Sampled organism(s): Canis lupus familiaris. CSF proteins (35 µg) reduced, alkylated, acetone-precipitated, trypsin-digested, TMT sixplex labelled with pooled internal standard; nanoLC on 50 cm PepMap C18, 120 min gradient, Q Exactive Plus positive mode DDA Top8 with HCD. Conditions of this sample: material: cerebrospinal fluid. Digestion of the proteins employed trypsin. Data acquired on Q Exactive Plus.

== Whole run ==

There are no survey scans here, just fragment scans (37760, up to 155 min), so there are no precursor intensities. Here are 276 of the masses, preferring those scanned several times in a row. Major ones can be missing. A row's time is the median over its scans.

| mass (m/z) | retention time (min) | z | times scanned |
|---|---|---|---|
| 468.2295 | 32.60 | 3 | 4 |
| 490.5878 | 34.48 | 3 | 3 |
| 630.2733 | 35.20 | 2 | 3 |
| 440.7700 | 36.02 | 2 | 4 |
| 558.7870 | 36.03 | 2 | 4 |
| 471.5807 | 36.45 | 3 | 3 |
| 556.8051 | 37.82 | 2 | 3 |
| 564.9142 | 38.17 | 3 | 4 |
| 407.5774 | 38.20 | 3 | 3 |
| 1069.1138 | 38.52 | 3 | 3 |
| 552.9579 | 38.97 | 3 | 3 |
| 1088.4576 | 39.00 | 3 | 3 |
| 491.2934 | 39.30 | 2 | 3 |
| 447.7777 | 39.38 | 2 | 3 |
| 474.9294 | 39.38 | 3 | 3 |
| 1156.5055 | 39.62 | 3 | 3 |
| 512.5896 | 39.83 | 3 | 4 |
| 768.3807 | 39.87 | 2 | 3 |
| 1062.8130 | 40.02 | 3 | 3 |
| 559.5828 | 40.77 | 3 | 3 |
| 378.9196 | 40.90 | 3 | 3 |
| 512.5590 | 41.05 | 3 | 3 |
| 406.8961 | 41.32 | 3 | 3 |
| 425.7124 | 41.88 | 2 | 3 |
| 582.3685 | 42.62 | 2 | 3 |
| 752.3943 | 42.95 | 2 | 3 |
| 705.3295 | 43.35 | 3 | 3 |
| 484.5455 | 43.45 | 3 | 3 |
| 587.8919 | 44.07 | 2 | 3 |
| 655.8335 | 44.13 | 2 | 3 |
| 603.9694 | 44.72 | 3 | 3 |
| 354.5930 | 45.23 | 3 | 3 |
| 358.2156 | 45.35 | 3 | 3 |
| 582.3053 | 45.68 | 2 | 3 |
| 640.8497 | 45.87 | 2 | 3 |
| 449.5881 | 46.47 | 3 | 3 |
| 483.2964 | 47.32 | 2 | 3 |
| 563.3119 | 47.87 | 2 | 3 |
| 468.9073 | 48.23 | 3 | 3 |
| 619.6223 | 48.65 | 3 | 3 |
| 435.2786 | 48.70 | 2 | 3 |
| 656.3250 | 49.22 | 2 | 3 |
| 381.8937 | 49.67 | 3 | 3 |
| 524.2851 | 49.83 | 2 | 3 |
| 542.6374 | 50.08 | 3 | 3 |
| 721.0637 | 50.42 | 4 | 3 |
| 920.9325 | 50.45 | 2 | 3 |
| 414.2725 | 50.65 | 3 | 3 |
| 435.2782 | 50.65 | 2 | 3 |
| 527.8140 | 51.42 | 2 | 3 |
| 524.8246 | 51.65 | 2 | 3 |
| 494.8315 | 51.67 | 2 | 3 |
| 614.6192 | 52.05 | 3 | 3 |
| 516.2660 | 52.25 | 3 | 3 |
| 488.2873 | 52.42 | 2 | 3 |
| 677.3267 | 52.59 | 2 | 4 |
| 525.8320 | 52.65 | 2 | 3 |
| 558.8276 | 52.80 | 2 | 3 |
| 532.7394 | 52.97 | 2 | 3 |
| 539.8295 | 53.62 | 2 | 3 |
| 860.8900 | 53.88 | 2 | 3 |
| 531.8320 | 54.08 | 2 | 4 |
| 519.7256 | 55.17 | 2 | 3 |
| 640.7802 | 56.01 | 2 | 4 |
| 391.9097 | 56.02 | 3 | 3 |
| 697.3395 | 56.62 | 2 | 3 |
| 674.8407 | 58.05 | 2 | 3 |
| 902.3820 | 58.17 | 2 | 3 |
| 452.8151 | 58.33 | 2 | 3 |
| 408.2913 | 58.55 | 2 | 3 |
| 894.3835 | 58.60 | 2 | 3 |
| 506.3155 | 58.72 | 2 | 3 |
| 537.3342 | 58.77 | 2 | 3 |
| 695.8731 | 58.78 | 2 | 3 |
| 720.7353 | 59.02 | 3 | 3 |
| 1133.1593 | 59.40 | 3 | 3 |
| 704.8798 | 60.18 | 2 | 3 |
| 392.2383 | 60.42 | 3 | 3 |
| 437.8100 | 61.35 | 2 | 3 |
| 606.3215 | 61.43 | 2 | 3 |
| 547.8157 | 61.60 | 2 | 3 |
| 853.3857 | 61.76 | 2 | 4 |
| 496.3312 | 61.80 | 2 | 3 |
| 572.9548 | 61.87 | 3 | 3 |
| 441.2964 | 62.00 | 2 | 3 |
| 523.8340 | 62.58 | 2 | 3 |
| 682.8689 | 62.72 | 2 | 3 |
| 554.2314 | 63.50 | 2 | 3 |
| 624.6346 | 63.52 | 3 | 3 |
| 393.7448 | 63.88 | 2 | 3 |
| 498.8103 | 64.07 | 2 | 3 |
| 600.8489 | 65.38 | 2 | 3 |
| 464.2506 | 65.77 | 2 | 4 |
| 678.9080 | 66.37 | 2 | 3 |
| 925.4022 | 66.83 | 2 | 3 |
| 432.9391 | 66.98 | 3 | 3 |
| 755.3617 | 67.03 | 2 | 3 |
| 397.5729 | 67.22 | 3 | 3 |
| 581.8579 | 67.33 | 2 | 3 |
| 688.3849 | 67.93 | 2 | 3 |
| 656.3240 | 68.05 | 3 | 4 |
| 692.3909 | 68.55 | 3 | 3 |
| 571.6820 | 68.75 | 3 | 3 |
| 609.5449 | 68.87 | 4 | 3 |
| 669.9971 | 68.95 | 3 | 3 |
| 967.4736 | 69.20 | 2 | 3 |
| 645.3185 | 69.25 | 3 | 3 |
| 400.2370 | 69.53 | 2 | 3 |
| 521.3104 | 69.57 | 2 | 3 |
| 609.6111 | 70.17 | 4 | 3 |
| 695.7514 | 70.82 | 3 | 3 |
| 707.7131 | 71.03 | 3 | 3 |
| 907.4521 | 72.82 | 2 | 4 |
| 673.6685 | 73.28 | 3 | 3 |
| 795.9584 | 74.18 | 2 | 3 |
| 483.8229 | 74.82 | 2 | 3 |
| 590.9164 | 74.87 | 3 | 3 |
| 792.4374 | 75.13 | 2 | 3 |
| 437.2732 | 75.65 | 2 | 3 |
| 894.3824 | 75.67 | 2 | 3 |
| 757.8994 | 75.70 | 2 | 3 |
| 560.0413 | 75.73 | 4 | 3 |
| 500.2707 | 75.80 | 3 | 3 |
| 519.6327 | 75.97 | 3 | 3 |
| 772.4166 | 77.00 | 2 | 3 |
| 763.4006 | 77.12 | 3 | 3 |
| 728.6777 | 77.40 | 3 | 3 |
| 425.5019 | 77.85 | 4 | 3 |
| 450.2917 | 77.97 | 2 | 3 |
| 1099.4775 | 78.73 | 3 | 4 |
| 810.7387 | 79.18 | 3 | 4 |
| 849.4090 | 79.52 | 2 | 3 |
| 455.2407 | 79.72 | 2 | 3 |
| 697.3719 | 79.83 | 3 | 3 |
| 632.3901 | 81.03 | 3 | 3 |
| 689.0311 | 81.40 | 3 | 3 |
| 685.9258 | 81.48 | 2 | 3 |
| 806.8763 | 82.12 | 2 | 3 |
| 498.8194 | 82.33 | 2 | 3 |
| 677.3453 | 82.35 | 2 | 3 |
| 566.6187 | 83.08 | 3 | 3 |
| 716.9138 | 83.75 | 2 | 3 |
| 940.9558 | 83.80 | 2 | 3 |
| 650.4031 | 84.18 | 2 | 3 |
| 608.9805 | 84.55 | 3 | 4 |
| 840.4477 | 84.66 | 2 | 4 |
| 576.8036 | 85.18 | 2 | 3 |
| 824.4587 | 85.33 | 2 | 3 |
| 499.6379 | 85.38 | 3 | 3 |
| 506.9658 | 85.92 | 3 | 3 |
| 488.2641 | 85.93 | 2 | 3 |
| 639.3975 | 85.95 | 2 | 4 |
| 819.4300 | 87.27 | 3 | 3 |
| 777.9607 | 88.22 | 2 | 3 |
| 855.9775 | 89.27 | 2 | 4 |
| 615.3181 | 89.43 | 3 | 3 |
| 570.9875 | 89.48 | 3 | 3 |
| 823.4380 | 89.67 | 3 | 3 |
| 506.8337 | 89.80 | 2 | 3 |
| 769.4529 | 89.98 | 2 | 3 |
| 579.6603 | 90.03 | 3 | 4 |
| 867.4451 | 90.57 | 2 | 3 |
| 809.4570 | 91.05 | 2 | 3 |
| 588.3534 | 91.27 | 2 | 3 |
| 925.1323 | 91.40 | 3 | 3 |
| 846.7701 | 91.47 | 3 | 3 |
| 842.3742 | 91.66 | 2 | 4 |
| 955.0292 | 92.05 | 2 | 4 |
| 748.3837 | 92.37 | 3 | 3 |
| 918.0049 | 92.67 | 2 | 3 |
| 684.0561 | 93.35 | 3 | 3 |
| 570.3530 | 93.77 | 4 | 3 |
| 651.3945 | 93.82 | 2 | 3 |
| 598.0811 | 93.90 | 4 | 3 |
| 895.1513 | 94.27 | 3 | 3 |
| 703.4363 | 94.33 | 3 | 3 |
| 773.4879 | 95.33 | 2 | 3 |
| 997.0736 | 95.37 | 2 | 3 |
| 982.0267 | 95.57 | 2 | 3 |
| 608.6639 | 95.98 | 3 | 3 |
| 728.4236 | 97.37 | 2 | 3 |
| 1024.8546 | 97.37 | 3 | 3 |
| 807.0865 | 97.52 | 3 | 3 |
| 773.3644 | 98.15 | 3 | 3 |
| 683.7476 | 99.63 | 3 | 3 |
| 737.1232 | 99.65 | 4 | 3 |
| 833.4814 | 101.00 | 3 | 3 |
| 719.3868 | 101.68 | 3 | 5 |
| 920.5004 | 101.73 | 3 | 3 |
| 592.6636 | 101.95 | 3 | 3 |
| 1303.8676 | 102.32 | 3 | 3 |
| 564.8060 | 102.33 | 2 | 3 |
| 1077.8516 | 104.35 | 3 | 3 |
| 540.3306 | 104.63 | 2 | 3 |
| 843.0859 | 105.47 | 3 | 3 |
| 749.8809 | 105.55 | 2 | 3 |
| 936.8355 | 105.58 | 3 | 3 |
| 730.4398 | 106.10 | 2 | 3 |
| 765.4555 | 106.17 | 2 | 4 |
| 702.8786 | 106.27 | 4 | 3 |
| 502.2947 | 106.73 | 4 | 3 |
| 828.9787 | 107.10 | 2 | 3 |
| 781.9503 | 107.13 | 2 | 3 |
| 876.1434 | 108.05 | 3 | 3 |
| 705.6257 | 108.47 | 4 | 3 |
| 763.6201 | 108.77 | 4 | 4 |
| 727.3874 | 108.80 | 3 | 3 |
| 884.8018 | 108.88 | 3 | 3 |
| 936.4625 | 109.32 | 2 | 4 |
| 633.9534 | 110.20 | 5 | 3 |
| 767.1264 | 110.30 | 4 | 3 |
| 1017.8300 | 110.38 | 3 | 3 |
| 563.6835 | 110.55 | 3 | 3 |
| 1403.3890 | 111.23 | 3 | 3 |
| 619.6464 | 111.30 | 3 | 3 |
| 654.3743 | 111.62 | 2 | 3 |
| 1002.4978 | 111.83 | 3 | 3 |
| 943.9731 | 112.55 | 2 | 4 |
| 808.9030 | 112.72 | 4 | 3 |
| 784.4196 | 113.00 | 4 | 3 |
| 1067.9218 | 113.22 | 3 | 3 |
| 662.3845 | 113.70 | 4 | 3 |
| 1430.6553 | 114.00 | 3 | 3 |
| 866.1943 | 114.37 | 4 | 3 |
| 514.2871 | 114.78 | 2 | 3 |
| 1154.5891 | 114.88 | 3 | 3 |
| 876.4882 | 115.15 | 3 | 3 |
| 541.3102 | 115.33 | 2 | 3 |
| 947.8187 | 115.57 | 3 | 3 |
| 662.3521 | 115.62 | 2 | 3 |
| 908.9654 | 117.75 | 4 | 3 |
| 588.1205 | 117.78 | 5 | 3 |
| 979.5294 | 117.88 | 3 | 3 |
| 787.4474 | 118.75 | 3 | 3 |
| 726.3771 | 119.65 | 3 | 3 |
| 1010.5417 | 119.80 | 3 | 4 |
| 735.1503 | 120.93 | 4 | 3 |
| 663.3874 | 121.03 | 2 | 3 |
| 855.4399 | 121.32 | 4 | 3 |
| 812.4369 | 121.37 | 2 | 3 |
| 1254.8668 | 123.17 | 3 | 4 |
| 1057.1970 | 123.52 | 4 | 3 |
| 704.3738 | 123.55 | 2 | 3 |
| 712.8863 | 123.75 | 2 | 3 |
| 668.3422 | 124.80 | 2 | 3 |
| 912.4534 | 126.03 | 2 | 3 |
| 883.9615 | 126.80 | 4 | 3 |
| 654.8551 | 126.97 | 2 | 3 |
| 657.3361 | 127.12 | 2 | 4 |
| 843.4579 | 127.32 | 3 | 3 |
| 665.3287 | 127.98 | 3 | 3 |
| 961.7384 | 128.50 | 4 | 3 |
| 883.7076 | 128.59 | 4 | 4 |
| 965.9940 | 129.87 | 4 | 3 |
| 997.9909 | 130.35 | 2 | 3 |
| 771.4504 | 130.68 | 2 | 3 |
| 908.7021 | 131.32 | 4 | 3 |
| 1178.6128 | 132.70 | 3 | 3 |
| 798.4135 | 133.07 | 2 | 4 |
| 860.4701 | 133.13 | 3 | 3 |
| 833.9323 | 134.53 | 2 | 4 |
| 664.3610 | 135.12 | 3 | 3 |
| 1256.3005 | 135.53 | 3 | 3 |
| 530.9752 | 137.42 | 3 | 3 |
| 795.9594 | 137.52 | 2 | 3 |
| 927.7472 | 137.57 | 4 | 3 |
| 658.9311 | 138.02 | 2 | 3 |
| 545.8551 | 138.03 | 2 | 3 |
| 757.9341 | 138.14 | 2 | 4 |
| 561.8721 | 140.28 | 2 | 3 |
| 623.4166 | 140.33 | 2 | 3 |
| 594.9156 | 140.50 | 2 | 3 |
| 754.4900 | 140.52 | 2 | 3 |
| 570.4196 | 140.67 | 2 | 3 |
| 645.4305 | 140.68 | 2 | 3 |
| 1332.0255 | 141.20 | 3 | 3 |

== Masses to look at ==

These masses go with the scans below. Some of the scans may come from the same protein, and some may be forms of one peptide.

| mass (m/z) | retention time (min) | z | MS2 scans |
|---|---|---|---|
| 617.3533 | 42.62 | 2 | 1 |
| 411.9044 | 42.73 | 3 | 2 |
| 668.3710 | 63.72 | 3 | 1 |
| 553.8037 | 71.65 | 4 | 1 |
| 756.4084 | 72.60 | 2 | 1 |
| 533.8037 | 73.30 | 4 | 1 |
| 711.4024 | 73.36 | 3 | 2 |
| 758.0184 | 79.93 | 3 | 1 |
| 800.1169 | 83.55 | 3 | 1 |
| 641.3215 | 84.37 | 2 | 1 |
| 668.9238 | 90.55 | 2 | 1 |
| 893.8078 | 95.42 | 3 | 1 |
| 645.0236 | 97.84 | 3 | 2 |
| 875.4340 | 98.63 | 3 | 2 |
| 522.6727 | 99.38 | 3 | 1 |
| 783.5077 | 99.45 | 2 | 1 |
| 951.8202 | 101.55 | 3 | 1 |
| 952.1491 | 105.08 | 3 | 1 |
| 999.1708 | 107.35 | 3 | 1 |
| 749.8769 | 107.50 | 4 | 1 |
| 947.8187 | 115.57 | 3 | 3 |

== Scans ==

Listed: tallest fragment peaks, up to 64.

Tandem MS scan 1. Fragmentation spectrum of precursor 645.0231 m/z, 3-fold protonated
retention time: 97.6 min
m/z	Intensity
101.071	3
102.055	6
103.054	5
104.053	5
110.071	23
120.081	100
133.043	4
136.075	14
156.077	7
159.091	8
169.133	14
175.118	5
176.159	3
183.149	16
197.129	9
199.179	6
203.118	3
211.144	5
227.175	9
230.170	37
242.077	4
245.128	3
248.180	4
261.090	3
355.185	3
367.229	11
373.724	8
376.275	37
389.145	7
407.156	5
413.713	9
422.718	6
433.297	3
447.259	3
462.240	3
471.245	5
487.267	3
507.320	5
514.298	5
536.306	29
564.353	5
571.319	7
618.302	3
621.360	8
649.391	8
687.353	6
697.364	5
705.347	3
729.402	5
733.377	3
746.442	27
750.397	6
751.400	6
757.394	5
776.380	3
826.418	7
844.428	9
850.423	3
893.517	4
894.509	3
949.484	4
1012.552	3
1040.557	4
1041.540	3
Peak identities:
* 376.28 = y1 +K(tmt)
* 536.31 = y2 +C(cam)
* 649.39 = y3 +I
* 746.44 = y4 +P
* 373.72 = y4++
* 893.52 = y5 +F
* 447.26 = y5++
* 367.23 = b1 +(tmt)-H
* 514.30 = b2 +F
* 571.32 = b3 +G
* 757.39 = b4 +W
* 844.43 = b5 +S
* 422.72 = b5++
* 471.25 = b6++ +P
* 1040.56 = b7 +V
* 826.42 = b5-H2O
* 413.71 = b5-H2O++
* 462.24 = b6-H2O++
* 729.40 = a4
* 1012.55 = a7
* 169.13 = PV-CO internal
* 183.15 = PI-CO internal
* 197.13 = PV internal
* 211.14 = PI internal
* 245.13 = FP internal
* 110.07 = H immonium
* 120.08 = F immonium
* 133.04 = C(cam) immonium
* 159.09 = W immonium
* 230.17 = tag ion
Assignment: (tmt)-HFGWSPVFPIC(cam)K(tmt)
Est. probability: 0.99
Could also be: none found
Source protein: Complement factor H (CFH, A0A8C0S2A6)

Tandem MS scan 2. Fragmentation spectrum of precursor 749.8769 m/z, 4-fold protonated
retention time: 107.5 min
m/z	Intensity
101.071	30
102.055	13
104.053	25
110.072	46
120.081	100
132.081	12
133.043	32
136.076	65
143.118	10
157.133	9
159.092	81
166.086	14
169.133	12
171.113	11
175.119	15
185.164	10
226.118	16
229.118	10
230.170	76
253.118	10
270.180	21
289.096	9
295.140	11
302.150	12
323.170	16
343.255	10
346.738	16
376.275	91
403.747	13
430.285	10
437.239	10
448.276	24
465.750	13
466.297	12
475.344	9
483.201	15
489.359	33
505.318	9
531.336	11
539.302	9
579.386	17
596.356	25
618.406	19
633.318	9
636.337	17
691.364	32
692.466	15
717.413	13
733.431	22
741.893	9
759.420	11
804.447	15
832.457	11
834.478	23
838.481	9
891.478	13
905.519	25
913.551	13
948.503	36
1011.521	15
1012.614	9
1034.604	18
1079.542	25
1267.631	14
Peak identities:
* 376.28 = y1 +K(tmt)
* 489.36 = y2 +L
* 618.41 = y3 +E
* 733.43 = y4 +D
* 834.48 = y5 +T
* 905.52 = y6 +A
* 430.29 = b2 +(tmt)-SI
* 531.34 = b3 +T
* 691.36 = b4 +C(cam)
* 804.45 = b5 +I
* 891.48 = b6 +S
* 948.50 = b7 +G
* 1079.54 = b8 +M
* 102.06 = E immonium
* 104.05 = M immonium
* 133.04 = C(cam) immonium
* 159.09 = W immonium
* 230.17 = tag ion
Assignment: (tmt)-SITC(cam)ISGMWTEPPQ(deam)C(cam)IATDELK(tmt)
Est. probability: 0.55
Could also be: (tmt)-SITC(cam)ISGMWTEPPQC(cam)IATDELK(tmt) as its M+1 isotope [0.35]
The 1 Da shift has two readings: isotope or deamidation.
Source protein: Complement factor H (CFH, A0A8C0S2A6)

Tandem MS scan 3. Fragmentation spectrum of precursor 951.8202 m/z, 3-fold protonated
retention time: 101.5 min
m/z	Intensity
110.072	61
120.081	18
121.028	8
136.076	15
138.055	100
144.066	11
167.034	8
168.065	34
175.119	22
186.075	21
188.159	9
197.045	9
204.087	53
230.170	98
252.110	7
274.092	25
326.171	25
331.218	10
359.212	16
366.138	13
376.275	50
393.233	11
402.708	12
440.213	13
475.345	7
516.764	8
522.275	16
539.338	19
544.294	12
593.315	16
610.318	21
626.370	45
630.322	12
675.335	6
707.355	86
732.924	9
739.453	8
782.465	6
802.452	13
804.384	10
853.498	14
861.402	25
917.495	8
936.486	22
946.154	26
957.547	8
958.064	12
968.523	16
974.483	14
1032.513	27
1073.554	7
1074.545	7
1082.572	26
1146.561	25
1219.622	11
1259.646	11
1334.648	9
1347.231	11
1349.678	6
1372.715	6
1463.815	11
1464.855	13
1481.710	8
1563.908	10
Peak identities:
* 376.28 = y1 +K(tmt)
* 539.34 = y2 +Y
* 626.37 = y3 +S
* 739.45 = y4 +I
* 853.50 = y5 +N
* 968.52 = y6 +D
* 1082.57 = y7 +N
* 1219.62 = y8 +H
* 610.32 = y8++
* 1334.65 = y9 +D
* 1481.71 = y10 +F
* 393.23 = b1 +(tmt)-Y
* 522.28 = b2 +E
* 593.32 = b3 +A
* 707.36 = b4 +N
* 917.50 = b6 +PL
* 1032.51 = b7 +D
* 1146.56 = b8 +N
* 1259.65 = b9 +I
* 1372.72 = b10 +I
* 252.11 = HN internal
* 326.17 = PLD internal
* 440.21 = NPLD internal
* 110.07 = H immonium
* 120.08 = F immonium
* 136.08 = Y immonium
* 230.17 = tag ion
Assignment: (tmt)-YEANPLDNIIFDHNDNISYK(tmt)
Est. probability: 0.99
Could also be: none found
Source protein: Complement factor H (CFH, A0A8C0S2A6)

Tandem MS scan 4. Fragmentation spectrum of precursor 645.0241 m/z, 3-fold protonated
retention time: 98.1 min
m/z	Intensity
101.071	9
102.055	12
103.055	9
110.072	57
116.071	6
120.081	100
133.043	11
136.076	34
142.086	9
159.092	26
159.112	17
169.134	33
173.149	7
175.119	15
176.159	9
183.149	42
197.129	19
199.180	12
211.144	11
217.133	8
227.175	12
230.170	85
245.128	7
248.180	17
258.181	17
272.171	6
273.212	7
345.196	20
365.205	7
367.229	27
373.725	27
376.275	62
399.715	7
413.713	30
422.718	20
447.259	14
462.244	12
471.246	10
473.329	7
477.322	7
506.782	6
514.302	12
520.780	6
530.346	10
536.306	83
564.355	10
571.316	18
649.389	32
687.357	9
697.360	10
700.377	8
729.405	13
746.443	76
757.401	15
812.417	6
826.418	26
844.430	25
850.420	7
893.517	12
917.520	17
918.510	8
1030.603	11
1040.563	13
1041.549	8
The same precursor as scan 1. Shared peaks include that scan's b7, y1, y2, y3, y4, y4++, y5 and y5++.
Peak identities:
* 376.28 = y1 +K(tmt)
* 536.31 = y2 +C(cam)
* 649.39 = y3 +I
* 746.44 = y4 +P
* 373.73 = y4++
* 893.52 = y5 +F
* 447.26 = y5++
* 367.23 = b1 +(tmt)-H
* 514.30 = b2 +F
* 571.32 = b3 +G
* 757.40 = b4 +W
* 844.43 = b5 +S
* 422.72 = b5++
* 471.25 = b6++ +P
* 1040.56 = b7 +V
* 520.78 = b7++
* 826.42 = b5-H2O
* 413.71 = b5-H2O++
* 462.24 = b6-H2O++
* 729.41 = a4
* 169.13 = PV-CO internal
* 183.15 = PI-CO internal
* 197.13 = PV internal
* 211.14 = PI internal
* 217.13 = FP-CO internal
* 245.13 = FP internal
* 110.07 = H immonium
* 120.08 = F immonium
* 133.04 = C(cam) immonium
* 159.09 = W immonium
* 230.17 = tag ion
Assignment: (tmt)-HFGWSPVFPIC(cam)K(tmt)
Est. probability: 0.99
Could also be: none found
Source protein: Complement factor H (CFH, A0A8C0S2A6)

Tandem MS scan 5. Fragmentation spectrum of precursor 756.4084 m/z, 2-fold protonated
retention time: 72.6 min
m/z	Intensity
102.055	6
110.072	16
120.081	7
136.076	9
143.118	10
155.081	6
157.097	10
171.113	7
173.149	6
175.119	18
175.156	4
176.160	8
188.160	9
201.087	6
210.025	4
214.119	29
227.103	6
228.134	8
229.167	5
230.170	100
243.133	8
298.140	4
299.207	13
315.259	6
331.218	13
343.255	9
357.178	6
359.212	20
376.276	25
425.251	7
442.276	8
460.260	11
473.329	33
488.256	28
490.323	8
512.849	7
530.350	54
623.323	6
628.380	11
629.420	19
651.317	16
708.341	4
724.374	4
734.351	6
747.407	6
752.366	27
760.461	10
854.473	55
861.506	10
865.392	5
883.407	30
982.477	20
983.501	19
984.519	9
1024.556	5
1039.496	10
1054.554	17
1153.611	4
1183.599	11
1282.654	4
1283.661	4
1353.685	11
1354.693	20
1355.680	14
Peak identities:
* 376.28 = y1 +K(tmt)
* 473.33 = y2 +P
* 530.35 = y3 +G
* 629.42 = y4 +V
* 760.46 = y5 +M
* 861.51 = y6 +T
* 1153.61 = y8 +EY
* 359.21 = b1 +(tmt)-E
* 488.26 = b2 +E
* 651.32 = b3 +Y
* 752.37 = b4 +T
* 883.41 = b5 +M
* 982.48 = b6 +V
* 1039.50 = b7 +G
* 734.35 = b4-H2O
* 865.39 = b5-H2O
* 331.22 = a1
* 460.26 = a2
* 623.32 = a3
* 724.37 = a4
* 747.41 = prec-H2O++
* 155.08 = GP internal
* 157.10 = VG internal
* 102.06 = E immonium
* 136.08 = Y immonium
* 230.17 = tag ion
Assignment: (tmt)-EEYTMVGPK(tmt)
Est. probability: 0.90
Could also be: none found
Source protein: Complement factor H (CFH, A0A8C0S2A6)

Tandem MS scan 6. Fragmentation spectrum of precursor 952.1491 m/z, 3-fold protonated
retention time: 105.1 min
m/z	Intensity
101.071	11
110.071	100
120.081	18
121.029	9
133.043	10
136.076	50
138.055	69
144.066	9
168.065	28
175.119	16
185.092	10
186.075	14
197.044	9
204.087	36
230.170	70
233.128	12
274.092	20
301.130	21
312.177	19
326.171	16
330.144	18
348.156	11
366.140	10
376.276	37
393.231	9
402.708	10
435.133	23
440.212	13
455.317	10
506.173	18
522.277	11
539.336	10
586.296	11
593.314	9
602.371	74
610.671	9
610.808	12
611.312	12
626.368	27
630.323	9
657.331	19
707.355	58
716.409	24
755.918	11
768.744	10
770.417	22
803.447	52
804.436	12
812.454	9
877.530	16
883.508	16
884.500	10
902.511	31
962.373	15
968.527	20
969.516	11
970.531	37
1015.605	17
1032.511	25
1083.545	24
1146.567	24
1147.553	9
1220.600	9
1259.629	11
Compared with scan 3, this peptide measures about 0.99 Da heavier. Recurring here: scan 3's b4, b7, b8, b9, y1, y2, y3 and y6. Shifted by that mass, divided by the ion's charge: that scan's y7 to 1083.55, y8 to 1220.60, y8++ to 610.81.
Peak identities:
* 376.28 = y1 +K(tmt)
* 539.34 = y2 +Y
* 626.37 = y3 +S
* 968.53 = y6 +DNI
* 1083.55 = y7 +N(deam)
* 1220.60 = y8 +H
* 610.81 = y8++
* 393.23 = b1 +(tmt)-Y
* 522.28 = b2 +E
* 593.31 = b3 +A
* 707.36 = b4 +N
* 1032.51 = b7 +PLD
* 1146.57 = b8 +N
* 1259.63 = b9 +I
* 326.17 = PLD internal
* 440.21 = NPLD internal
* 110.07 = H immonium
* 120.08 = F immonium
* 136.08 = Y immonium
* 230.17 = tag ion
* 611.31 = y8++ iso1
Assignment: (tmt)-YEANPLDNIIFDHN(deam)DNISYK(tmt)
Est. probability: 0.85
Could also be: (tmt)-YEANPLDNIIFDHNDN(deam)ISYK(tmt) [0.15]
The site of the modification is ambiguous.
Source protein: Complement factor H (CFH, A0A8C0S2A6)

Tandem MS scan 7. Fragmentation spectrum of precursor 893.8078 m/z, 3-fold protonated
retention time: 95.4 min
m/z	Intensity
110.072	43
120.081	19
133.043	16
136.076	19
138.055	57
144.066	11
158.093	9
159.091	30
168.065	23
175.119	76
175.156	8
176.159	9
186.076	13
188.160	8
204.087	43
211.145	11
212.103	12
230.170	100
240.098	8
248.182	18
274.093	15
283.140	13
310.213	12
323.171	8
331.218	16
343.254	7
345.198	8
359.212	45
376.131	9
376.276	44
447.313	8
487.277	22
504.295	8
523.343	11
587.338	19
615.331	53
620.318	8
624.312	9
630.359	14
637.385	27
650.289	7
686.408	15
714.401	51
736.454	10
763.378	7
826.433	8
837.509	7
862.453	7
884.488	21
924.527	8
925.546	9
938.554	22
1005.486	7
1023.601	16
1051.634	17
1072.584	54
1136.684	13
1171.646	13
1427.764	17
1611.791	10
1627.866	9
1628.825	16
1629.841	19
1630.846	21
Peak identities:
* 376.28 = y1 +K(tmt)
* 523.34 = y2 +F
* 637.39 = y3 +N
* 736.45 = y4 +V
* 837.51 = y5 +T
* 938.55 = y6 +T
* 1051.63 = y7 +I
* 376.13 = b3 +QSC(cam)
* 1005.49 = b9
* 120.08 = F immonium
* 133.04 = C(cam) immonium
* 230.17 = tag ion
Assignment: QSC(cam)PPPPQIPNAQNVITTVNFK(tmt)
Est. probability: 0.90
Could also be: none found
Source protein: Complement factor H (CFH, A0A8C0S2A6)

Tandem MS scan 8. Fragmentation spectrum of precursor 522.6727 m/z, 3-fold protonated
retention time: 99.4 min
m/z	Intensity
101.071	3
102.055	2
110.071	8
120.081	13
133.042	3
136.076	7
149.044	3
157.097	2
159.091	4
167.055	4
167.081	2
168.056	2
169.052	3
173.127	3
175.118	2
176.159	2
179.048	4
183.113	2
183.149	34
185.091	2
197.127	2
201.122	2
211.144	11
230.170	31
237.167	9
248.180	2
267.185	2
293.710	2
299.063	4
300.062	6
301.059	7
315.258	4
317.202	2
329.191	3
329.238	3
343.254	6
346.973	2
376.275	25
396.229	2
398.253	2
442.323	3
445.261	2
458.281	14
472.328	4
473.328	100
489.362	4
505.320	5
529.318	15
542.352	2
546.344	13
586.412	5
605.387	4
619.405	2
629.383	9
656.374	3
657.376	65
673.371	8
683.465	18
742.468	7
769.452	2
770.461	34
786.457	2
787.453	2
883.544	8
Peak identities:
* 376.28 = y1 +K(tmt)
* 473.33 = y2 +P
* 237.17 = y2++
* 586.41 = y3 +I
* 293.71 = y3++
* 683.47 = y4 +P
* 343.25 = b1 +(tmt)-I
* 458.28 = b2 +D
* 529.32 = b3 +A
* 657.38 = b4 +Q
* 770.46 = b5 +L
* 883.54 = b6 +L
* 315.26 = a1
* 629.38 = a4
* 742.47 = a5
* 183.15 = LP-CO internal
* 211.14 = LP internal
* 101.07 = Q immonium
* 230.17 = tag ion
Assignment: (tmt)-IDAQLLPIPK(tmt)
Est. probability: 0.99
Could also be: none found
Source protein: Complement factor H (CFH, A0A8C0S2A6)

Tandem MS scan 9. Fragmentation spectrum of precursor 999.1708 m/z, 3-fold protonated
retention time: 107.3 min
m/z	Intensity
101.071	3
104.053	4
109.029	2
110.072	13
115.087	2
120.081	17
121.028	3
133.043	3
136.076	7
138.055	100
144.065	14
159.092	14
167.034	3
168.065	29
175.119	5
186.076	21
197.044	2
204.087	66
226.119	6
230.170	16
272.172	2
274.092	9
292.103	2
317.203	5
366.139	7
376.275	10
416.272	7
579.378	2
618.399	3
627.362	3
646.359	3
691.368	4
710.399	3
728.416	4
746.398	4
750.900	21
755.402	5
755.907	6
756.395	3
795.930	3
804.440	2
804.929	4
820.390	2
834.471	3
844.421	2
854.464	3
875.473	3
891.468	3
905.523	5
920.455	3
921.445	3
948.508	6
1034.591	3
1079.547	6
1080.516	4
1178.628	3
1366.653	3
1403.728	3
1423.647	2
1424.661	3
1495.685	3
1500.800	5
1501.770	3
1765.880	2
Peak identities:
* 376.28 = y1 +K(tmt)
* 618.40 = y3 +EL
* 834.47 = y5 +TD
* 905.52 = y6 +A
* 1178.63 = y8 +C(cam)I
* 1403.73 = y10 +PQ
* 1500.80 = y11 +P
* 750.90 = y11++
* 317.20 = b1 +(tmt)-S
* 691.37 = b4 +ITC(cam)
* 804.44 = b5 +I
* 891.47 = b6 +S
* 948.51 = b7 +G
* 1079.55 = b8 +M
* 1366.65 = b10 +WT
* 1495.69 = b11 +E
* 101.07 = Q immonium
* 104.05 = M immonium
* 133.04 = C(cam) immonium
* 159.09 = W immonium
* 230.17 = tag ion
Assignment: (tmt)-SITC(cam)ISGMWTEPPQC(cam)IATDELK(tmt)
Est. probability: 0.99
Could also be: none found
Source protein: Complement factor H (CFH, A0A8C0S2A6)

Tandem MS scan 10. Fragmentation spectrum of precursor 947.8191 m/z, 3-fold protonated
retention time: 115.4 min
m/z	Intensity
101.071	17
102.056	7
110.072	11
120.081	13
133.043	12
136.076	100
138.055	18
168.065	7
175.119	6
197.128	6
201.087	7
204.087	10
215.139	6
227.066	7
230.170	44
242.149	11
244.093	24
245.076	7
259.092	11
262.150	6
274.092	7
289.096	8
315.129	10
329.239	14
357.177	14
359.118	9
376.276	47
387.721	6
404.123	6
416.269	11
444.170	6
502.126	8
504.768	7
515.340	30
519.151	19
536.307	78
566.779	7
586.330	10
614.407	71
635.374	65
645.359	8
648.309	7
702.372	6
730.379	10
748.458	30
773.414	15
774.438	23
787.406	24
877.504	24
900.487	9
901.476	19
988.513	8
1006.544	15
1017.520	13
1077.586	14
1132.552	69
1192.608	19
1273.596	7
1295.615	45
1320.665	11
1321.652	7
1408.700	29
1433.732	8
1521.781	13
Peak identities:
* 376.28 = y1 +K(tmt)
* 536.31 = y2 +C(cam)
* 635.37 = y3 +V
* 748.46 = y4 +I
* 877.50 = y5 +E
* 1006.54 = y6 +E
* 1077.59 = y7 +A
* 1192.61 = y8 +D
* 1320.67 = y9 +Q
* 329.24 = b1 +(tmt)-V
* 416.27 = b2 +S
* 515.34 = b3 +V
* 614.41 = b4 +V
* 774.44 = b5 +C(cam)
* 1017.52 = b7 +QD
* 1132.55 = b8 +D
* 1295.62 = b9 +Y
* 1408.70 = b10 +I
* 1521.78 = b11 +I
* 201.09 = AE internal
* 242.15 = IQ internal
* 244.09 = QD internal
* 259.09 = EE internal
* 289.10 = C(cam)Q internal
* 315.13 = QDA internal
* 357.18 = IQD internal
* 359.12 = QDD internal
* 404.12 = C(cam)QD internal
* 444.17 = QDAE internal
* 519.15 = C(cam)QDD internal
* 101.07 = Q immonium
* 102.06 = E immonium
* 133.04 = C(cam) immonium
* 136.08 = Y immonium
* 230.17 = tag ion
Assignment: (tmt)-VSVVC(cam)QDDYIIQDAEEIVC(cam)K(tmt)
Est. probability: 0.99
Could also be: none found
Source protein: Complement factor H (CFH, A0A8C0S2A6)

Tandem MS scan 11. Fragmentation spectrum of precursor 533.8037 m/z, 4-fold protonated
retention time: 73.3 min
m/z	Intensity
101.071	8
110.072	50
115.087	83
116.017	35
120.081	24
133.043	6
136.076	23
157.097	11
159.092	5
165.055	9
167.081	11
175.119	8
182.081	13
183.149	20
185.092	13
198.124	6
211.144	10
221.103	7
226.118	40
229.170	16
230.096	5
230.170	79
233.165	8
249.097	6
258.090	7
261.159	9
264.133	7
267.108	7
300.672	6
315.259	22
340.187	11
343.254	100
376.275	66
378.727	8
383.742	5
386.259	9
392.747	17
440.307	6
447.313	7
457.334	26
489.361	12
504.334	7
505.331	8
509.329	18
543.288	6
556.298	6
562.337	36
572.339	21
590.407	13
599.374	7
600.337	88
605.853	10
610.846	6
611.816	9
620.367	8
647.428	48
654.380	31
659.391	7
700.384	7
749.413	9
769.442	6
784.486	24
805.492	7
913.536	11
Peak identities:
* 376.28 = y1 +K(tmt)
* 489.36 = y2 +I
* 590.41 = y3 +T
* 647.43 = y4 +G
* 784.49 = y5 +H
* 392.75 = y5++
* 913.54 = y6 +E
* 562.34 = y8++ +PI
* 605.85 = y9++ +S
* 654.38 = y10++ +P
* 343.25 = b1 +(tmt)-I
* 440.31 = b2 +P
* 600.34 = b3 +C(cam)
* 383.74 = y5-H2O++
* 315.26 = a1
* 572.34 = a3
* 157.10 = PS-CO internal
* 167.08 = PS-H2O internal
* 183.15 = PI-CO internal
* 185.09 = PS internal
* 198.12 = PQ-CO internal
* 211.14 = PI internal
* 226.12 = PQ internal
* 230.10 = PC(cam)-CO internal
* 249.10 = EH-H2O internal
* 258.09 = PC(cam) internal
* 267.11 = EH internal
* 340.19 = PIE internal
* 101.07 = Q immonium
* 110.07 = H immonium
* 133.04 = C(cam) immonium
* 230.17 = tag ion
Assignment: (tmt)-IPC(cam)PQPSPIEHGTIK(tmt)
Est. probability: 0.99
Could also be: none found
Source protein: Complement factor H (CFH, A0A8C0S2A6)

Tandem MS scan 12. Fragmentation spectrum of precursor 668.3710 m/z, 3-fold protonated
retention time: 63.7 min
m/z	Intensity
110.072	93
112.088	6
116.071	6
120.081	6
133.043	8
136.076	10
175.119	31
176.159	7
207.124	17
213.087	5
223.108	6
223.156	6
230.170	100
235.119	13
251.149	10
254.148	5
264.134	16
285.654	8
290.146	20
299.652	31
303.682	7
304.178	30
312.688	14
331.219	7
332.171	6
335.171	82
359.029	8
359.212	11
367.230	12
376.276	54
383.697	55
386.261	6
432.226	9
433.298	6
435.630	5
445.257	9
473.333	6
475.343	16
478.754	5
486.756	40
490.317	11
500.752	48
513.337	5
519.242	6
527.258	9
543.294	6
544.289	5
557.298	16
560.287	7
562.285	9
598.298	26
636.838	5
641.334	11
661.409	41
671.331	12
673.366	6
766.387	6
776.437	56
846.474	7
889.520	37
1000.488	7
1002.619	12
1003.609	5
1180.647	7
Peak identities:
* 376.28 = y1 +K(tmt)
* 475.34 = y2 +V
* 661.41 = y4 +GE
* 776.44 = y5 +N(deam)
* 889.52 = y6 +L
* 367.23 = b1 +(tmt)-H
* 527.26 = b2 +C(cam)
* 264.13 = b2++
* 598.30 = b3 +A
* 299.65 = b3++
* 335.17 = b4++ +A
* 766.39 = b5 +P
* 383.70 = b5++
* 432.23 = b6++ +P
* 500.75 = b7++ +H
* 557.30 = b8++ +L
* 207.12 = PH-CO internal
* 223.16 = HL-CO internal
* 235.12 = PH internal
* 251.15 = HL internal
* 332.17 = PPH internal
* 445.26 = PPHL internal
* 673.37 = PPHLLN(deam) internal
* 110.07 = H immonium
* 133.04 = C(cam) immonium
* 230.17 = tag ion
Assignment: (tmt)-HC(cam)AAPPHLLN(deam)GEVK(tmt) as its M+1 isotope
Est. probability: 0.90
Could also be: none found
Source protein: Complement factor H (CFH, A0A8C0S2A6)

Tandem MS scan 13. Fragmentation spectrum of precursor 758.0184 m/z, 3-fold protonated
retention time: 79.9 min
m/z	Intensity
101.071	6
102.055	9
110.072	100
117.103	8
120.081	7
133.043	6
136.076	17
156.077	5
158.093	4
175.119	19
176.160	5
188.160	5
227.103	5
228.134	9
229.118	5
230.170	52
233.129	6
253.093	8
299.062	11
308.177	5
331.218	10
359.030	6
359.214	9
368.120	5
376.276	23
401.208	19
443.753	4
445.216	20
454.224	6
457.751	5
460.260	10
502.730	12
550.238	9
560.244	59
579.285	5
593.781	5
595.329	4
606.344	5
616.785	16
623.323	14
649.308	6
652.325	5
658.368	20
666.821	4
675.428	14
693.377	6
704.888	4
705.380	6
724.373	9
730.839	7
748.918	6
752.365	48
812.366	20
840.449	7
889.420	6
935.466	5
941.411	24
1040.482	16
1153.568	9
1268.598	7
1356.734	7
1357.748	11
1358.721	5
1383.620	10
Peak identities:
* 175.12 = y1 +R
* 550.24 = y4 +C(cam)NT
* 649.31 = y5 +V
* 812.37 = y6 +Y
* 941.41 = y7 +E
* 1040.48 = y8 +V
* 1153.57 = y9 +L
* 1268.60 = y10 +D
* 1383.62 = y11 +N(deam)
* 359.21 = b1 +(tmt)-E
* 460.26 = b2 +T
* 623.32 = b3 +Y
* 752.37 = b4 +E
* 889.42 = b5 +H
* 445.22 = b5++
* 502.73 = b6++ +N(deam)
* 560.24 = b7++ +D
* 616.79 = b8++ +L
* 730.84 = b10++ +VE
* 158.09 = y1-NH3
* 331.22 = a1
* 595.33 = a3
* 724.37 = a4
* 229.12 = DL internal
* 253.09 = HN(deam) internal
* 368.12 = HN(deam)D internal
* 102.06 = E immonium
* 110.07 = H immonium
* 133.04 = C(cam) immonium
* 136.08 = Y immonium
* 230.17 = tag ion
Assignment: (tmt)-ETYEHN(deam)DLVEYVC(cam)NTR
Est. probability: 0.99
Could also be: none found
Source protein: Complement factor H (CFH, A0A8C0S2A6)

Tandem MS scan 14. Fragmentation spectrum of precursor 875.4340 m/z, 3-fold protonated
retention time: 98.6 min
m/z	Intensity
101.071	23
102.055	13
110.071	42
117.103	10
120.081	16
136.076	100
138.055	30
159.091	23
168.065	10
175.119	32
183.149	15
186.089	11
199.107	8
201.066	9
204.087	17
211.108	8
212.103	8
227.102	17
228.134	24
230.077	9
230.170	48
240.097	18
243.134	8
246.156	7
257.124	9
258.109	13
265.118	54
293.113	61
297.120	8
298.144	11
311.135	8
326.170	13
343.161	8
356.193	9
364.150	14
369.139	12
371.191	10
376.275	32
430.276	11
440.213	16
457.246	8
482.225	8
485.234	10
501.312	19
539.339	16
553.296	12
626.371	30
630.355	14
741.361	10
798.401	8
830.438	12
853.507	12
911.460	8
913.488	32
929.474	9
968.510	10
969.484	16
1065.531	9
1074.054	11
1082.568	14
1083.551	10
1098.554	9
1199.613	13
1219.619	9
Relative to scan 3, this peptide measures about 229.16 Da lighter. Recurring here: that scan's y1, y2, y3, y5, y7 and y8. Moved by the same mass: that scan's b2 to 293.11, b3 to 364.15.
Peak identities:
* 376.28 = y1 +K(tmt)
* 539.34 = y2 +Y
* 626.37 = y3 +S
* 853.51 = y5 +NI
* 1082.57 = y7 +ND
* 1219.62 = y8 +H
* 741.36 = y10++ +FD
* 911.46 = y13++ +NII
* 1074.05 = y16++ +PLD
* 293.11 = b2 +YE
* 364.15 = b3 +A
* 1065.53 = y7-NH3
* 265.12 = a2
* 186.09 = AN internal
* 212.10 = NP internal
* 228.13 = NI internal
* 230.08 = DN internal
* 326.17 = PLD internal
* 343.16 = LDN internal
* 440.21 = NPLD internal
* 553.30 = PLDNI internal
* 102.06 = E immonium
* 110.07 = H immonium
* 120.08 = F immonium
* 136.08 = Y immonium
* 230.17 = tag ion
Assignment: YEANPLDNIIFDHNDNISYK(tmt)
Est. probability: 0.99
Could also be: none found
Source protein: Complement factor H (CFH, A0A8C0S2A6)

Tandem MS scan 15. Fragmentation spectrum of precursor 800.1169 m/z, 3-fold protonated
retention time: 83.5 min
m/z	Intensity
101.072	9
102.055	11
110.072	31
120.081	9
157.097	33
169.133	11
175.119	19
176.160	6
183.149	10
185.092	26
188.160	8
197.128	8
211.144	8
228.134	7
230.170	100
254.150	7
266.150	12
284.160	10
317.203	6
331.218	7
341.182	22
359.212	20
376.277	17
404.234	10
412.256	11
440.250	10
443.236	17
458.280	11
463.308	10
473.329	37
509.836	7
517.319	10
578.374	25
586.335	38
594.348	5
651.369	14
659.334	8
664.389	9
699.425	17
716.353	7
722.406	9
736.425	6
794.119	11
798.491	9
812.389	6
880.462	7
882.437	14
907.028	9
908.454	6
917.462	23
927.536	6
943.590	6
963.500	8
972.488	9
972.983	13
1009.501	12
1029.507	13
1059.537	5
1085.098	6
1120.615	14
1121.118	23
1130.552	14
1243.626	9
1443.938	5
Peak identities:
* 376.28 = y1 +K(tmt)
* 473.33 = y2 +P
* 509.84 = y5++ +TSK(tmt)
* 317.20 = b1 +(tmt)-S
* 404.23 = b2 +S
* 517.32 = b3 +I
* 664.39 = b4 +F
* 880.46 = b6 +SE
* 1009.50 = b7 +E
* 963.50 = b13++
* 794.12 = prec-H2O+++
* 102.06 = E immonium
* 120.08 = F immonium
* 230.17 = tag ion
Assignment: (tmt)-SSIFSEEIEETSK(tmt)PK(tmt)
Est. probability: 0.99
Could also be: none found
Source protein: Complement factor H (CFH, A0A8C0S2A6)

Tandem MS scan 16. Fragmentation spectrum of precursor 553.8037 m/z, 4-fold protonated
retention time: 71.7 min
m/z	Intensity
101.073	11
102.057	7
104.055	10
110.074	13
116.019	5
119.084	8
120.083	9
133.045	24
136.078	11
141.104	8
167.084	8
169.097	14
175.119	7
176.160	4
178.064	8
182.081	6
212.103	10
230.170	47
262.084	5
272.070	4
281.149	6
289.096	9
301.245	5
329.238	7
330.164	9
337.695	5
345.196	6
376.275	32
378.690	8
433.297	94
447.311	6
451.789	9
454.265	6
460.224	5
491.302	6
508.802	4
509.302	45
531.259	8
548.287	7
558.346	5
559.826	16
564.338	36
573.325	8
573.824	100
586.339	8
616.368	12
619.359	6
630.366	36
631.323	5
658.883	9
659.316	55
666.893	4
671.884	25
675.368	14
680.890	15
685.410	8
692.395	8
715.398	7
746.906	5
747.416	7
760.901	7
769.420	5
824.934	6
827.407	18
Peak identities:
* 376.28 = y1 +K(tmt)
* 433.30 = y2 +G
* 564.34 = y3 +M
* 692.40 = y4 +Q
* 329.24 = b1 +(tmt)-V
* 451.79 = b4++ +SEK(tmt)
* 509.30 = b5++ +D
* 573.82 = b6++ +E
* 630.37 = b7++ +I
* 680.89 = b8++ +T
* 760.90 = b9++ +C(cam)
* 824.93 = b10++ +Q
* 675.37 = y4-NH3
* 671.88 = b8-H2O++
* 301.25 = a1
* 262.08 = TC(cam) internal
* 289.10 = C(cam)Q internal
* 230.17 = tag ion
Assignment: (tmt)-VSEK(tmt)DEITC(cam)QMGK(tmt)
Est. probability: 0.99
Could also be: none found
Source protein: Complement factor H (CFH, A0A8C0S2A6)

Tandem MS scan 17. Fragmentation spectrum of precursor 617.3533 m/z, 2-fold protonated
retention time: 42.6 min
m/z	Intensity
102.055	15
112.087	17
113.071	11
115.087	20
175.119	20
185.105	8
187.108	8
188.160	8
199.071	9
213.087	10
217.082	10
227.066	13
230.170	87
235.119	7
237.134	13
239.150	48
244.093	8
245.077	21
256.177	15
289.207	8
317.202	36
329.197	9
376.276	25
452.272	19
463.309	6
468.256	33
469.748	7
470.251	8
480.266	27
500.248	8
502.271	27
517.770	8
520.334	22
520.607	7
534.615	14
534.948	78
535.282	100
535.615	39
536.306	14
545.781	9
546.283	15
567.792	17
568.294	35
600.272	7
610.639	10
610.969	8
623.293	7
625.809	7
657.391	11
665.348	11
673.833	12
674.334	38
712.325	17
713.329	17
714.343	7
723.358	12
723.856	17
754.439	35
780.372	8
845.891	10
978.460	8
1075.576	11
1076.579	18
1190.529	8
Peak identities:
* 376.28 = y1 +K(tmt)
* 463.31 = y2 +S
* 520.33 = y3 +G
* 657.39 = y4 +H
* 329.20 = y4++
* 754.44 = y5 +P
* 317.20 = b1 +(tmt)-S
* 480.27 = b2 +Y
* 289.21 = a1
* 452.27 = a2
* 230.17 = tag ion
Assignment: (tmt)-SYPHGSK(tmt)
Est. probability: 0.99
Could also be: none found
Source protein: Complement factor H (CFH, A0A8C0S2A6)

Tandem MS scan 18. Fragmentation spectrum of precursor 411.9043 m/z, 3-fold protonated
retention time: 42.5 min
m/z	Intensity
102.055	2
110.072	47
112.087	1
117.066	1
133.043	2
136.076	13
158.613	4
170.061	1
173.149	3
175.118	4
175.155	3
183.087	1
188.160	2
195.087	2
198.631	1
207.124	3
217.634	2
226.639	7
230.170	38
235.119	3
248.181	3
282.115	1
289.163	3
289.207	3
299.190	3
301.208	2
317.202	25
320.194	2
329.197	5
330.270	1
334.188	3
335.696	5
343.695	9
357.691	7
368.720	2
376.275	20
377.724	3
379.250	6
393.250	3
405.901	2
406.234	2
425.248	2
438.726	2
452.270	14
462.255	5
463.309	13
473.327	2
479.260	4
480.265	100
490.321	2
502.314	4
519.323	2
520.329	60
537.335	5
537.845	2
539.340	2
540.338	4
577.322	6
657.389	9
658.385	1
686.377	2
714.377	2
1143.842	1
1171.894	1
Same neutral mass as scan 17, in a different charge state and at about the same time. The peaks in common include scan 17's b1, b2, y1, y2, y3, y4 and y4++.
Peak identities:
* 376.28 = y1 +K(tmt)
* 463.31 = y2 +S
* 520.33 = y3 +G
* 657.39 = y4 +H
* 329.20 = y4++
* 377.72 = y5++ +P
* 317.20 = b1 +(tmt)-S
* 480.27 = b2 +Y
* 577.32 = b3 +P
* 714.38 = b4 +H
* 357.69 = b4++
* 502.31 = y3-H2O
* 320.19 = y4-H2O++
* 368.72 = y5-H2O++
* 462.26 = b2-H2O
* 289.21 = a1
* 452.27 = a2
* 405.90 = prec-H2O+++
* 195.09 = HG internal
* 207.12 = PH-CO internal
* 235.12 = PH internal
* 110.07 = H immonium
* 136.08 = Y immonium
* 230.17 = tag ion
* 406.23 = prec-H2O+++ iso1
Assignment: (tmt)-SYPHGSK(tmt)
Est. probability: 0.99
Could also be: none found
Source protein: Complement factor H (CFH, A0A8C0S2A6)

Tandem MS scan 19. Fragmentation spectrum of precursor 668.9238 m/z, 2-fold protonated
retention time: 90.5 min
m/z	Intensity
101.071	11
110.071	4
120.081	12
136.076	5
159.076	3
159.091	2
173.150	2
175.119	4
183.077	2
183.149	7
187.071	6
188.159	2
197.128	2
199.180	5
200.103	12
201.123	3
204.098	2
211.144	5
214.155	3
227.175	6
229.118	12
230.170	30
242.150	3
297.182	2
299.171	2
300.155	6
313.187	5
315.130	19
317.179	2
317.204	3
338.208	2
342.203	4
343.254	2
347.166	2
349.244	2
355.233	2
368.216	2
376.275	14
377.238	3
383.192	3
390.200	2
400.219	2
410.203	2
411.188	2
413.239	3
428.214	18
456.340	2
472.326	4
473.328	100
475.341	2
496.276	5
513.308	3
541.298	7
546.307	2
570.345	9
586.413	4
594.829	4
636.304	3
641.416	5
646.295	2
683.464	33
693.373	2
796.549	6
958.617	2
Relative to scan 8, this peptide measures about 229.16 Da lighter. Recurring here: scan 8's y1, y2, y3 and y4. Moved by the same mass: scan 8's b2 to 229.12, b3 to 300.16, b4 to 428.21, b5 to 541.30.
Peak identities:
* 376.28 = y1 +K(tmt)
* 473.33 = y2 +P
* 586.41 = y3 +I
* 683.46 = y4 +P
* 796.55 = y5 +L
* 229.12 = b2 +ID
* 300.16 = b3 +A
* 428.21 = b4 +Q
* 541.30 = b5 +L
* 410.20 = b4-H2O
* 411.19 = b4-NH3
* 201.12 = a2
* 400.22 = a4
* 159.08 = DA-CO internal
* 183.15 = LP-CO internal
* 187.07 = DA internal
* 199.18 = LL-CO internal
* 200.10 = AQ internal
* 211.14 = LP internal
* 214.16 = QL-CO internal
* 227.18 = LL internal
* 242.15 = QL internal
* 313.19 = AQL internal
* 315.13 = DAQ internal
* 355.23 = QLL internal
* 101.07 = Q immonium
* 230.17 = tag ion
Assignment: IDAQLLPIPK(tmt)
Est. probability: 0.99
Could also be: none found
Source protein: Complement factor H (CFH, A0A8C0S2A6)

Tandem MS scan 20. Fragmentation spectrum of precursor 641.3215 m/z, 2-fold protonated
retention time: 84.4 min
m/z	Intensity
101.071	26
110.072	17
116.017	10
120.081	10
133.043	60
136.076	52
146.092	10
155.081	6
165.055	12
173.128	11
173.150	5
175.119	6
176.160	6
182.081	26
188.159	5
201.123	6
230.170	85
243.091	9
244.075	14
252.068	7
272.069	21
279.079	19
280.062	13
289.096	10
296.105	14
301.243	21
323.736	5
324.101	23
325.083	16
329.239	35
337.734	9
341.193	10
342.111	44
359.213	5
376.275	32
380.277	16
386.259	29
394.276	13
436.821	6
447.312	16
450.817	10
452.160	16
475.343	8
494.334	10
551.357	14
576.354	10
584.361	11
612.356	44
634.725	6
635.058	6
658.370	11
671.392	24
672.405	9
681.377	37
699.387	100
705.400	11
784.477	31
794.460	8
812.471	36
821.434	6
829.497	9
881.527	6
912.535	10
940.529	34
Peak identities:
* 182.08 = y1 +Y
* 342.11 = y2 +C(cam)
* 329.24 = b1 +(tmt)-V
* 386.26 = b2 +G
* 612.36 = b4 +PE
* 699.39 = b5 +S
* 812.47 = b6 +I
* 940.53 = b7 +Q
* 324.10 = y2-H2O
* 452.16 = y3-H2O
* 681.38 = b5-H2O
* 794.46 = b6-H2O
* 301.24 = a1
* 584.36 = a4
* 671.39 = a5
* 784.48 = a6
* 912.54 = a7
* 101.07 = Q immonium
* 133.04 = C(cam) immonium
* 136.08 = Y immonium
* 230.17 = tag ion
Assignment: (tmt)-VGPESIQC(cam)Y
Est. probability: 0.99
Could also be: none found
Source protein: Complement factor H (CFH, A0A8C0S2A6)

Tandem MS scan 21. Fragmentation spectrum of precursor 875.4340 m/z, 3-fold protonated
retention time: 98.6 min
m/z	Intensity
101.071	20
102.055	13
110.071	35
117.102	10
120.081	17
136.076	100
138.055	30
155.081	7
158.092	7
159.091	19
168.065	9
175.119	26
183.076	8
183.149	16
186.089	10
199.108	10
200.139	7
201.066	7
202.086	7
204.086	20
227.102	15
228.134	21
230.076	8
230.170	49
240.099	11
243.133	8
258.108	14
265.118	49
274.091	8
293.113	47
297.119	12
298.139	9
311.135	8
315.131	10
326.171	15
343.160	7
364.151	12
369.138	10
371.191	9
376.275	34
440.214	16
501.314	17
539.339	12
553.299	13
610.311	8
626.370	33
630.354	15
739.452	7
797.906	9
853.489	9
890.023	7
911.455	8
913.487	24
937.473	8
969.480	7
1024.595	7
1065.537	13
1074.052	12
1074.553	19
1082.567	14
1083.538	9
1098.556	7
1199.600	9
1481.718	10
The same precursor as scan 14 and at about the same time. Recurring here: that scan's b2, b3, y1, y2, y3, y5, y7 and y16++.
Peak identities:
* 376.28 = y1 +K(tmt)
* 539.34 = y2 +Y
* 626.37 = y3 +S
* 739.45 = y4 +I
* 853.49 = y5 +N
* 1082.57 = y7 +ND
* 610.31 = y8++ +H
* 1481.72 = y10 +FD
* 797.91 = y11++ +I
* 1074.05 = y16++
* 293.11 = b2 +YE
* 364.15 = b3 +A
* 1065.54 = y7-NH3
* 265.12 = a2
* 200.14 = NI-CO internal
* 228.13 = NI internal
* 230.08 = DN internal
* 297.12 = EAN-H2O internal
* 315.13 = EAN internal
* 326.17 = PLD internal
* 343.16 = LDN internal
* 440.21 = NPLD internal
* 553.30 = PLDNI internal
* 102.06 = E immonium
* 110.07 = H immonium
* 120.08 = F immonium
* 136.08 = Y immonium
* 230.17 = tag ion
* 1074.55 = y16++ iso1
Assignment: YEANPLDNIIFDHNDNISYK(tmt)
Est. probability: 0.99
Could also be: none found
Source protein: Complement factor H (CFH, A0A8C0S2A6)

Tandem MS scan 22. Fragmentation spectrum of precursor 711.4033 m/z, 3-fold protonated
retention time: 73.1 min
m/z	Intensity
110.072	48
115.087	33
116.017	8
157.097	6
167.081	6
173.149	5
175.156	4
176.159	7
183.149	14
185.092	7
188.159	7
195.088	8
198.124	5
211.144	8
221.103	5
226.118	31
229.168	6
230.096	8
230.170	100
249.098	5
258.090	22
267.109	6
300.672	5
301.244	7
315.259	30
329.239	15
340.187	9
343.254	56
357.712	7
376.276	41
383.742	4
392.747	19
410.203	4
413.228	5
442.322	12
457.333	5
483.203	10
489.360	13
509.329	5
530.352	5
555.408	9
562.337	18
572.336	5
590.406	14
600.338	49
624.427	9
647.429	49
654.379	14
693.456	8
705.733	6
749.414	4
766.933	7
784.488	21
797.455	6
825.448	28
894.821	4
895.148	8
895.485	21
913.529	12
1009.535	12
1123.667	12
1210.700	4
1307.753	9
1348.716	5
Same neutral mass as scan 11, in a different charge state and at about the same time. The peaks in common include that scan's y2, y3, y4, y5, y5++, y6, y8++ and y10++.
Peak identities:
* 376.28 = y1 +K(tmt)
* 489.36 = y2 +I
* 590.41 = y3 +T
* 647.43 = y4 +G
* 784.49 = y5 +H
* 392.75 = y5++
* 913.53 = y6 +E
* 1123.67 = y8 +PI
* 562.34 = y8++
* 1210.70 = y9 +S
* 1307.75 = y10 +P
* 654.38 = y10++
* 766.93 = y12++ +PQ
* 895.49 = y14++ +PC(cam)
* 343.25 = b1 +(tmt)-I
* 600.34 = b3 +PC(cam)
* 825.45 = b5 +PQ
* 1009.54 = b7 +PS
* 1348.72 = b10 +PIE
* 383.74 = y5-H2O++
* 315.26 = a1
* 797.46 = a5
* 705.73 = prec-NH3+++
* 157.10 = PS-CO internal
* 167.08 = PS-H2O internal
* 183.15 = PI-CO internal
* 185.09 = PS internal
* 195.09 = HG internal
* 198.12 = PQ-CO internal
* 211.14 = PI internal
* 226.12 = PQ internal
* 230.10 = PC(cam)-CO internal
* 249.10 = EH-H2O internal
* 258.09 = PC(cam) internal
* 267.11 = EH internal
* 340.19 = PIE internal
* 410.20 = PQPS internal
* 483.20 = PC(cam)PQ internal
* 110.07 = H immonium
* 230.17 = tag ion
Assignment: (tmt)-IPC(cam)PQPSPIEHGTIK(tmt)
Est. probability: 0.99
Could also be: none found
Source protein: Complement factor H (CFH, A0A8C0S2A6)

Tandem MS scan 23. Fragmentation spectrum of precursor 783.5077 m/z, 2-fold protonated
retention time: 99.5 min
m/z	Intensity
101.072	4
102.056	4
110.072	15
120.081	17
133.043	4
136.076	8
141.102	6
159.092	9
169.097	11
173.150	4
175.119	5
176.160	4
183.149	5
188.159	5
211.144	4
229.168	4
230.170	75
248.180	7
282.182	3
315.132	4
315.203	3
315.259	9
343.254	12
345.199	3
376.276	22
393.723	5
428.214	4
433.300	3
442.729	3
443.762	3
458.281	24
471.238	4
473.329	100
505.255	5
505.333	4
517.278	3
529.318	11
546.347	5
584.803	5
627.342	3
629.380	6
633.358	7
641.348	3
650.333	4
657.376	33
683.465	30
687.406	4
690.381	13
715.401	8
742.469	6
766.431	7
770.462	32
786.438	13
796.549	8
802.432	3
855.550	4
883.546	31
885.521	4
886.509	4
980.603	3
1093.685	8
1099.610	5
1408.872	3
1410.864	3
Same neutral mass as scan 8, in a different charge state and at about the same time. Shared peaks include scan 8's b2, b3, b4, b5, b6, y1, y2 and y4.
Peak identities:
* 376.28 = y1 +K(tmt)
* 473.33 = y2 +P
* 683.47 = y4 +PI
* 796.55 = y5 +L
* 343.25 = b1 +(tmt)-I
* 458.28 = b2 +D
* 529.32 = b3 +A
* 657.38 = b4 +Q
* 770.46 = b5 +L
* 883.55 = b6 +L
* 980.60 = b7 +P
* 1093.69 = b8 +I
* 315.26 = a1
* 629.38 = a4
* 742.47 = a5
* 855.55 = a6
* 183.15 = LP-CO internal
* 211.14 = LP internal
* 315.13 = DAQ internal
* 428.21 = DAQL internal
* 101.07 = Q immonium
* 230.17 = tag ion
Assignment: (tmt)-IDAQLLPIPK(tmt)
Est. probability: 0.99
Could also be: none found
Source protein: Complement factor H (CFH, A0A8C0S2A6)

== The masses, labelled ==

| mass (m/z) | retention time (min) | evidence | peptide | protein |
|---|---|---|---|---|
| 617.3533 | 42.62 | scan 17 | (tmt)-SYPHGSK(tmt) | CFH |
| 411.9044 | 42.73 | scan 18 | (tmt)-SYPHGSK(tmt) | CFH |
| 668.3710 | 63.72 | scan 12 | (tmt)-HC(cam)AAPPHLLN(deam)GEVK(tmt) as its M+1 isotope | CFH |
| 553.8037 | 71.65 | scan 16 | (tmt)-VSEK(tmt)DEITC(cam)QMGK(tmt) | CFH |
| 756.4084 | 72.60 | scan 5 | (tmt)-EEYTMVGPK(tmt) | CFH |
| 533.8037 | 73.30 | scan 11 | (tmt)-IPC(cam)PQPSPIEHGTIK(tmt) | CFH |
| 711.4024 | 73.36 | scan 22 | (tmt)-IPC(cam)PQPSPIEHGTIK(tmt) | CFH |
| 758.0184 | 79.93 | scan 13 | (tmt)-ETYEHN(deam)DLVEYVC(cam)NTR | CFH |
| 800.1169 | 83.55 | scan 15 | (tmt)-SSIFSEEIEETSK(tmt)PK(tmt) | CFH |
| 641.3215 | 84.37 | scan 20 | (tmt)-VGPESIQC(cam)Y | CFH |
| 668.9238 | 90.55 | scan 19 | IDAQLLPIPK(tmt) | CFH |
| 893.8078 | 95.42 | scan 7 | QSC(cam)PPPPQIPNAQNVITTVNFK(tmt) | CFH |
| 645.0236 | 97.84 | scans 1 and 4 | (tmt)-HFGWSPVFPIC(cam)K(tmt) | CFH |
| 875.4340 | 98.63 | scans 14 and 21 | YEANPLDNIIFDHNDNISYK(tmt) | CFH |
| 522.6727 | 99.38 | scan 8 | (tmt)-IDAQLLPIPK(tmt) | CFH |
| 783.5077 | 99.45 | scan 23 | (tmt)-IDAQLLPIPK(tmt) | CFH |
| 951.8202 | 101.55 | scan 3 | (tmt)-YEANPLDNIIFDHNDNISYK(tmt) | CFH |
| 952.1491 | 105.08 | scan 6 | (tmt)-YEANPLDNIIFDHN(deam)DNISYK(tmt) (site uncertain) | CFH |
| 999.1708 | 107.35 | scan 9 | (tmt)-SITC(cam)ISGMWTEPPQC(cam)IATDELK(tmt) | CFH |
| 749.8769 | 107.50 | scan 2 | (tmt)-SITC(cam)ISGMWTEPPQ(deam)C(cam)IATDELK(tmt) (uncertain) | CFH |
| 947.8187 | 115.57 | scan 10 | (tmt)-VSVVC(cam)QDDYIIQDAEEIVC(cam)K(tmt) | CFH |

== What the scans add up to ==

- Scans 1, 2, 3, 4, 5, 6, 7, 8, 9, 10, 11, 12, 13, 14, 15, 16, 17, 18, 19, 20, 21, 22 and 23: 14 peptides of Complement factor H (CFH, A0A8C0S2A6). These scans cover residues 570-579, 600-620, 625-638, 643-658, 718-748, 757-776, 805-826, 831-850, 864-900 and 911-923 of its 1233 residues.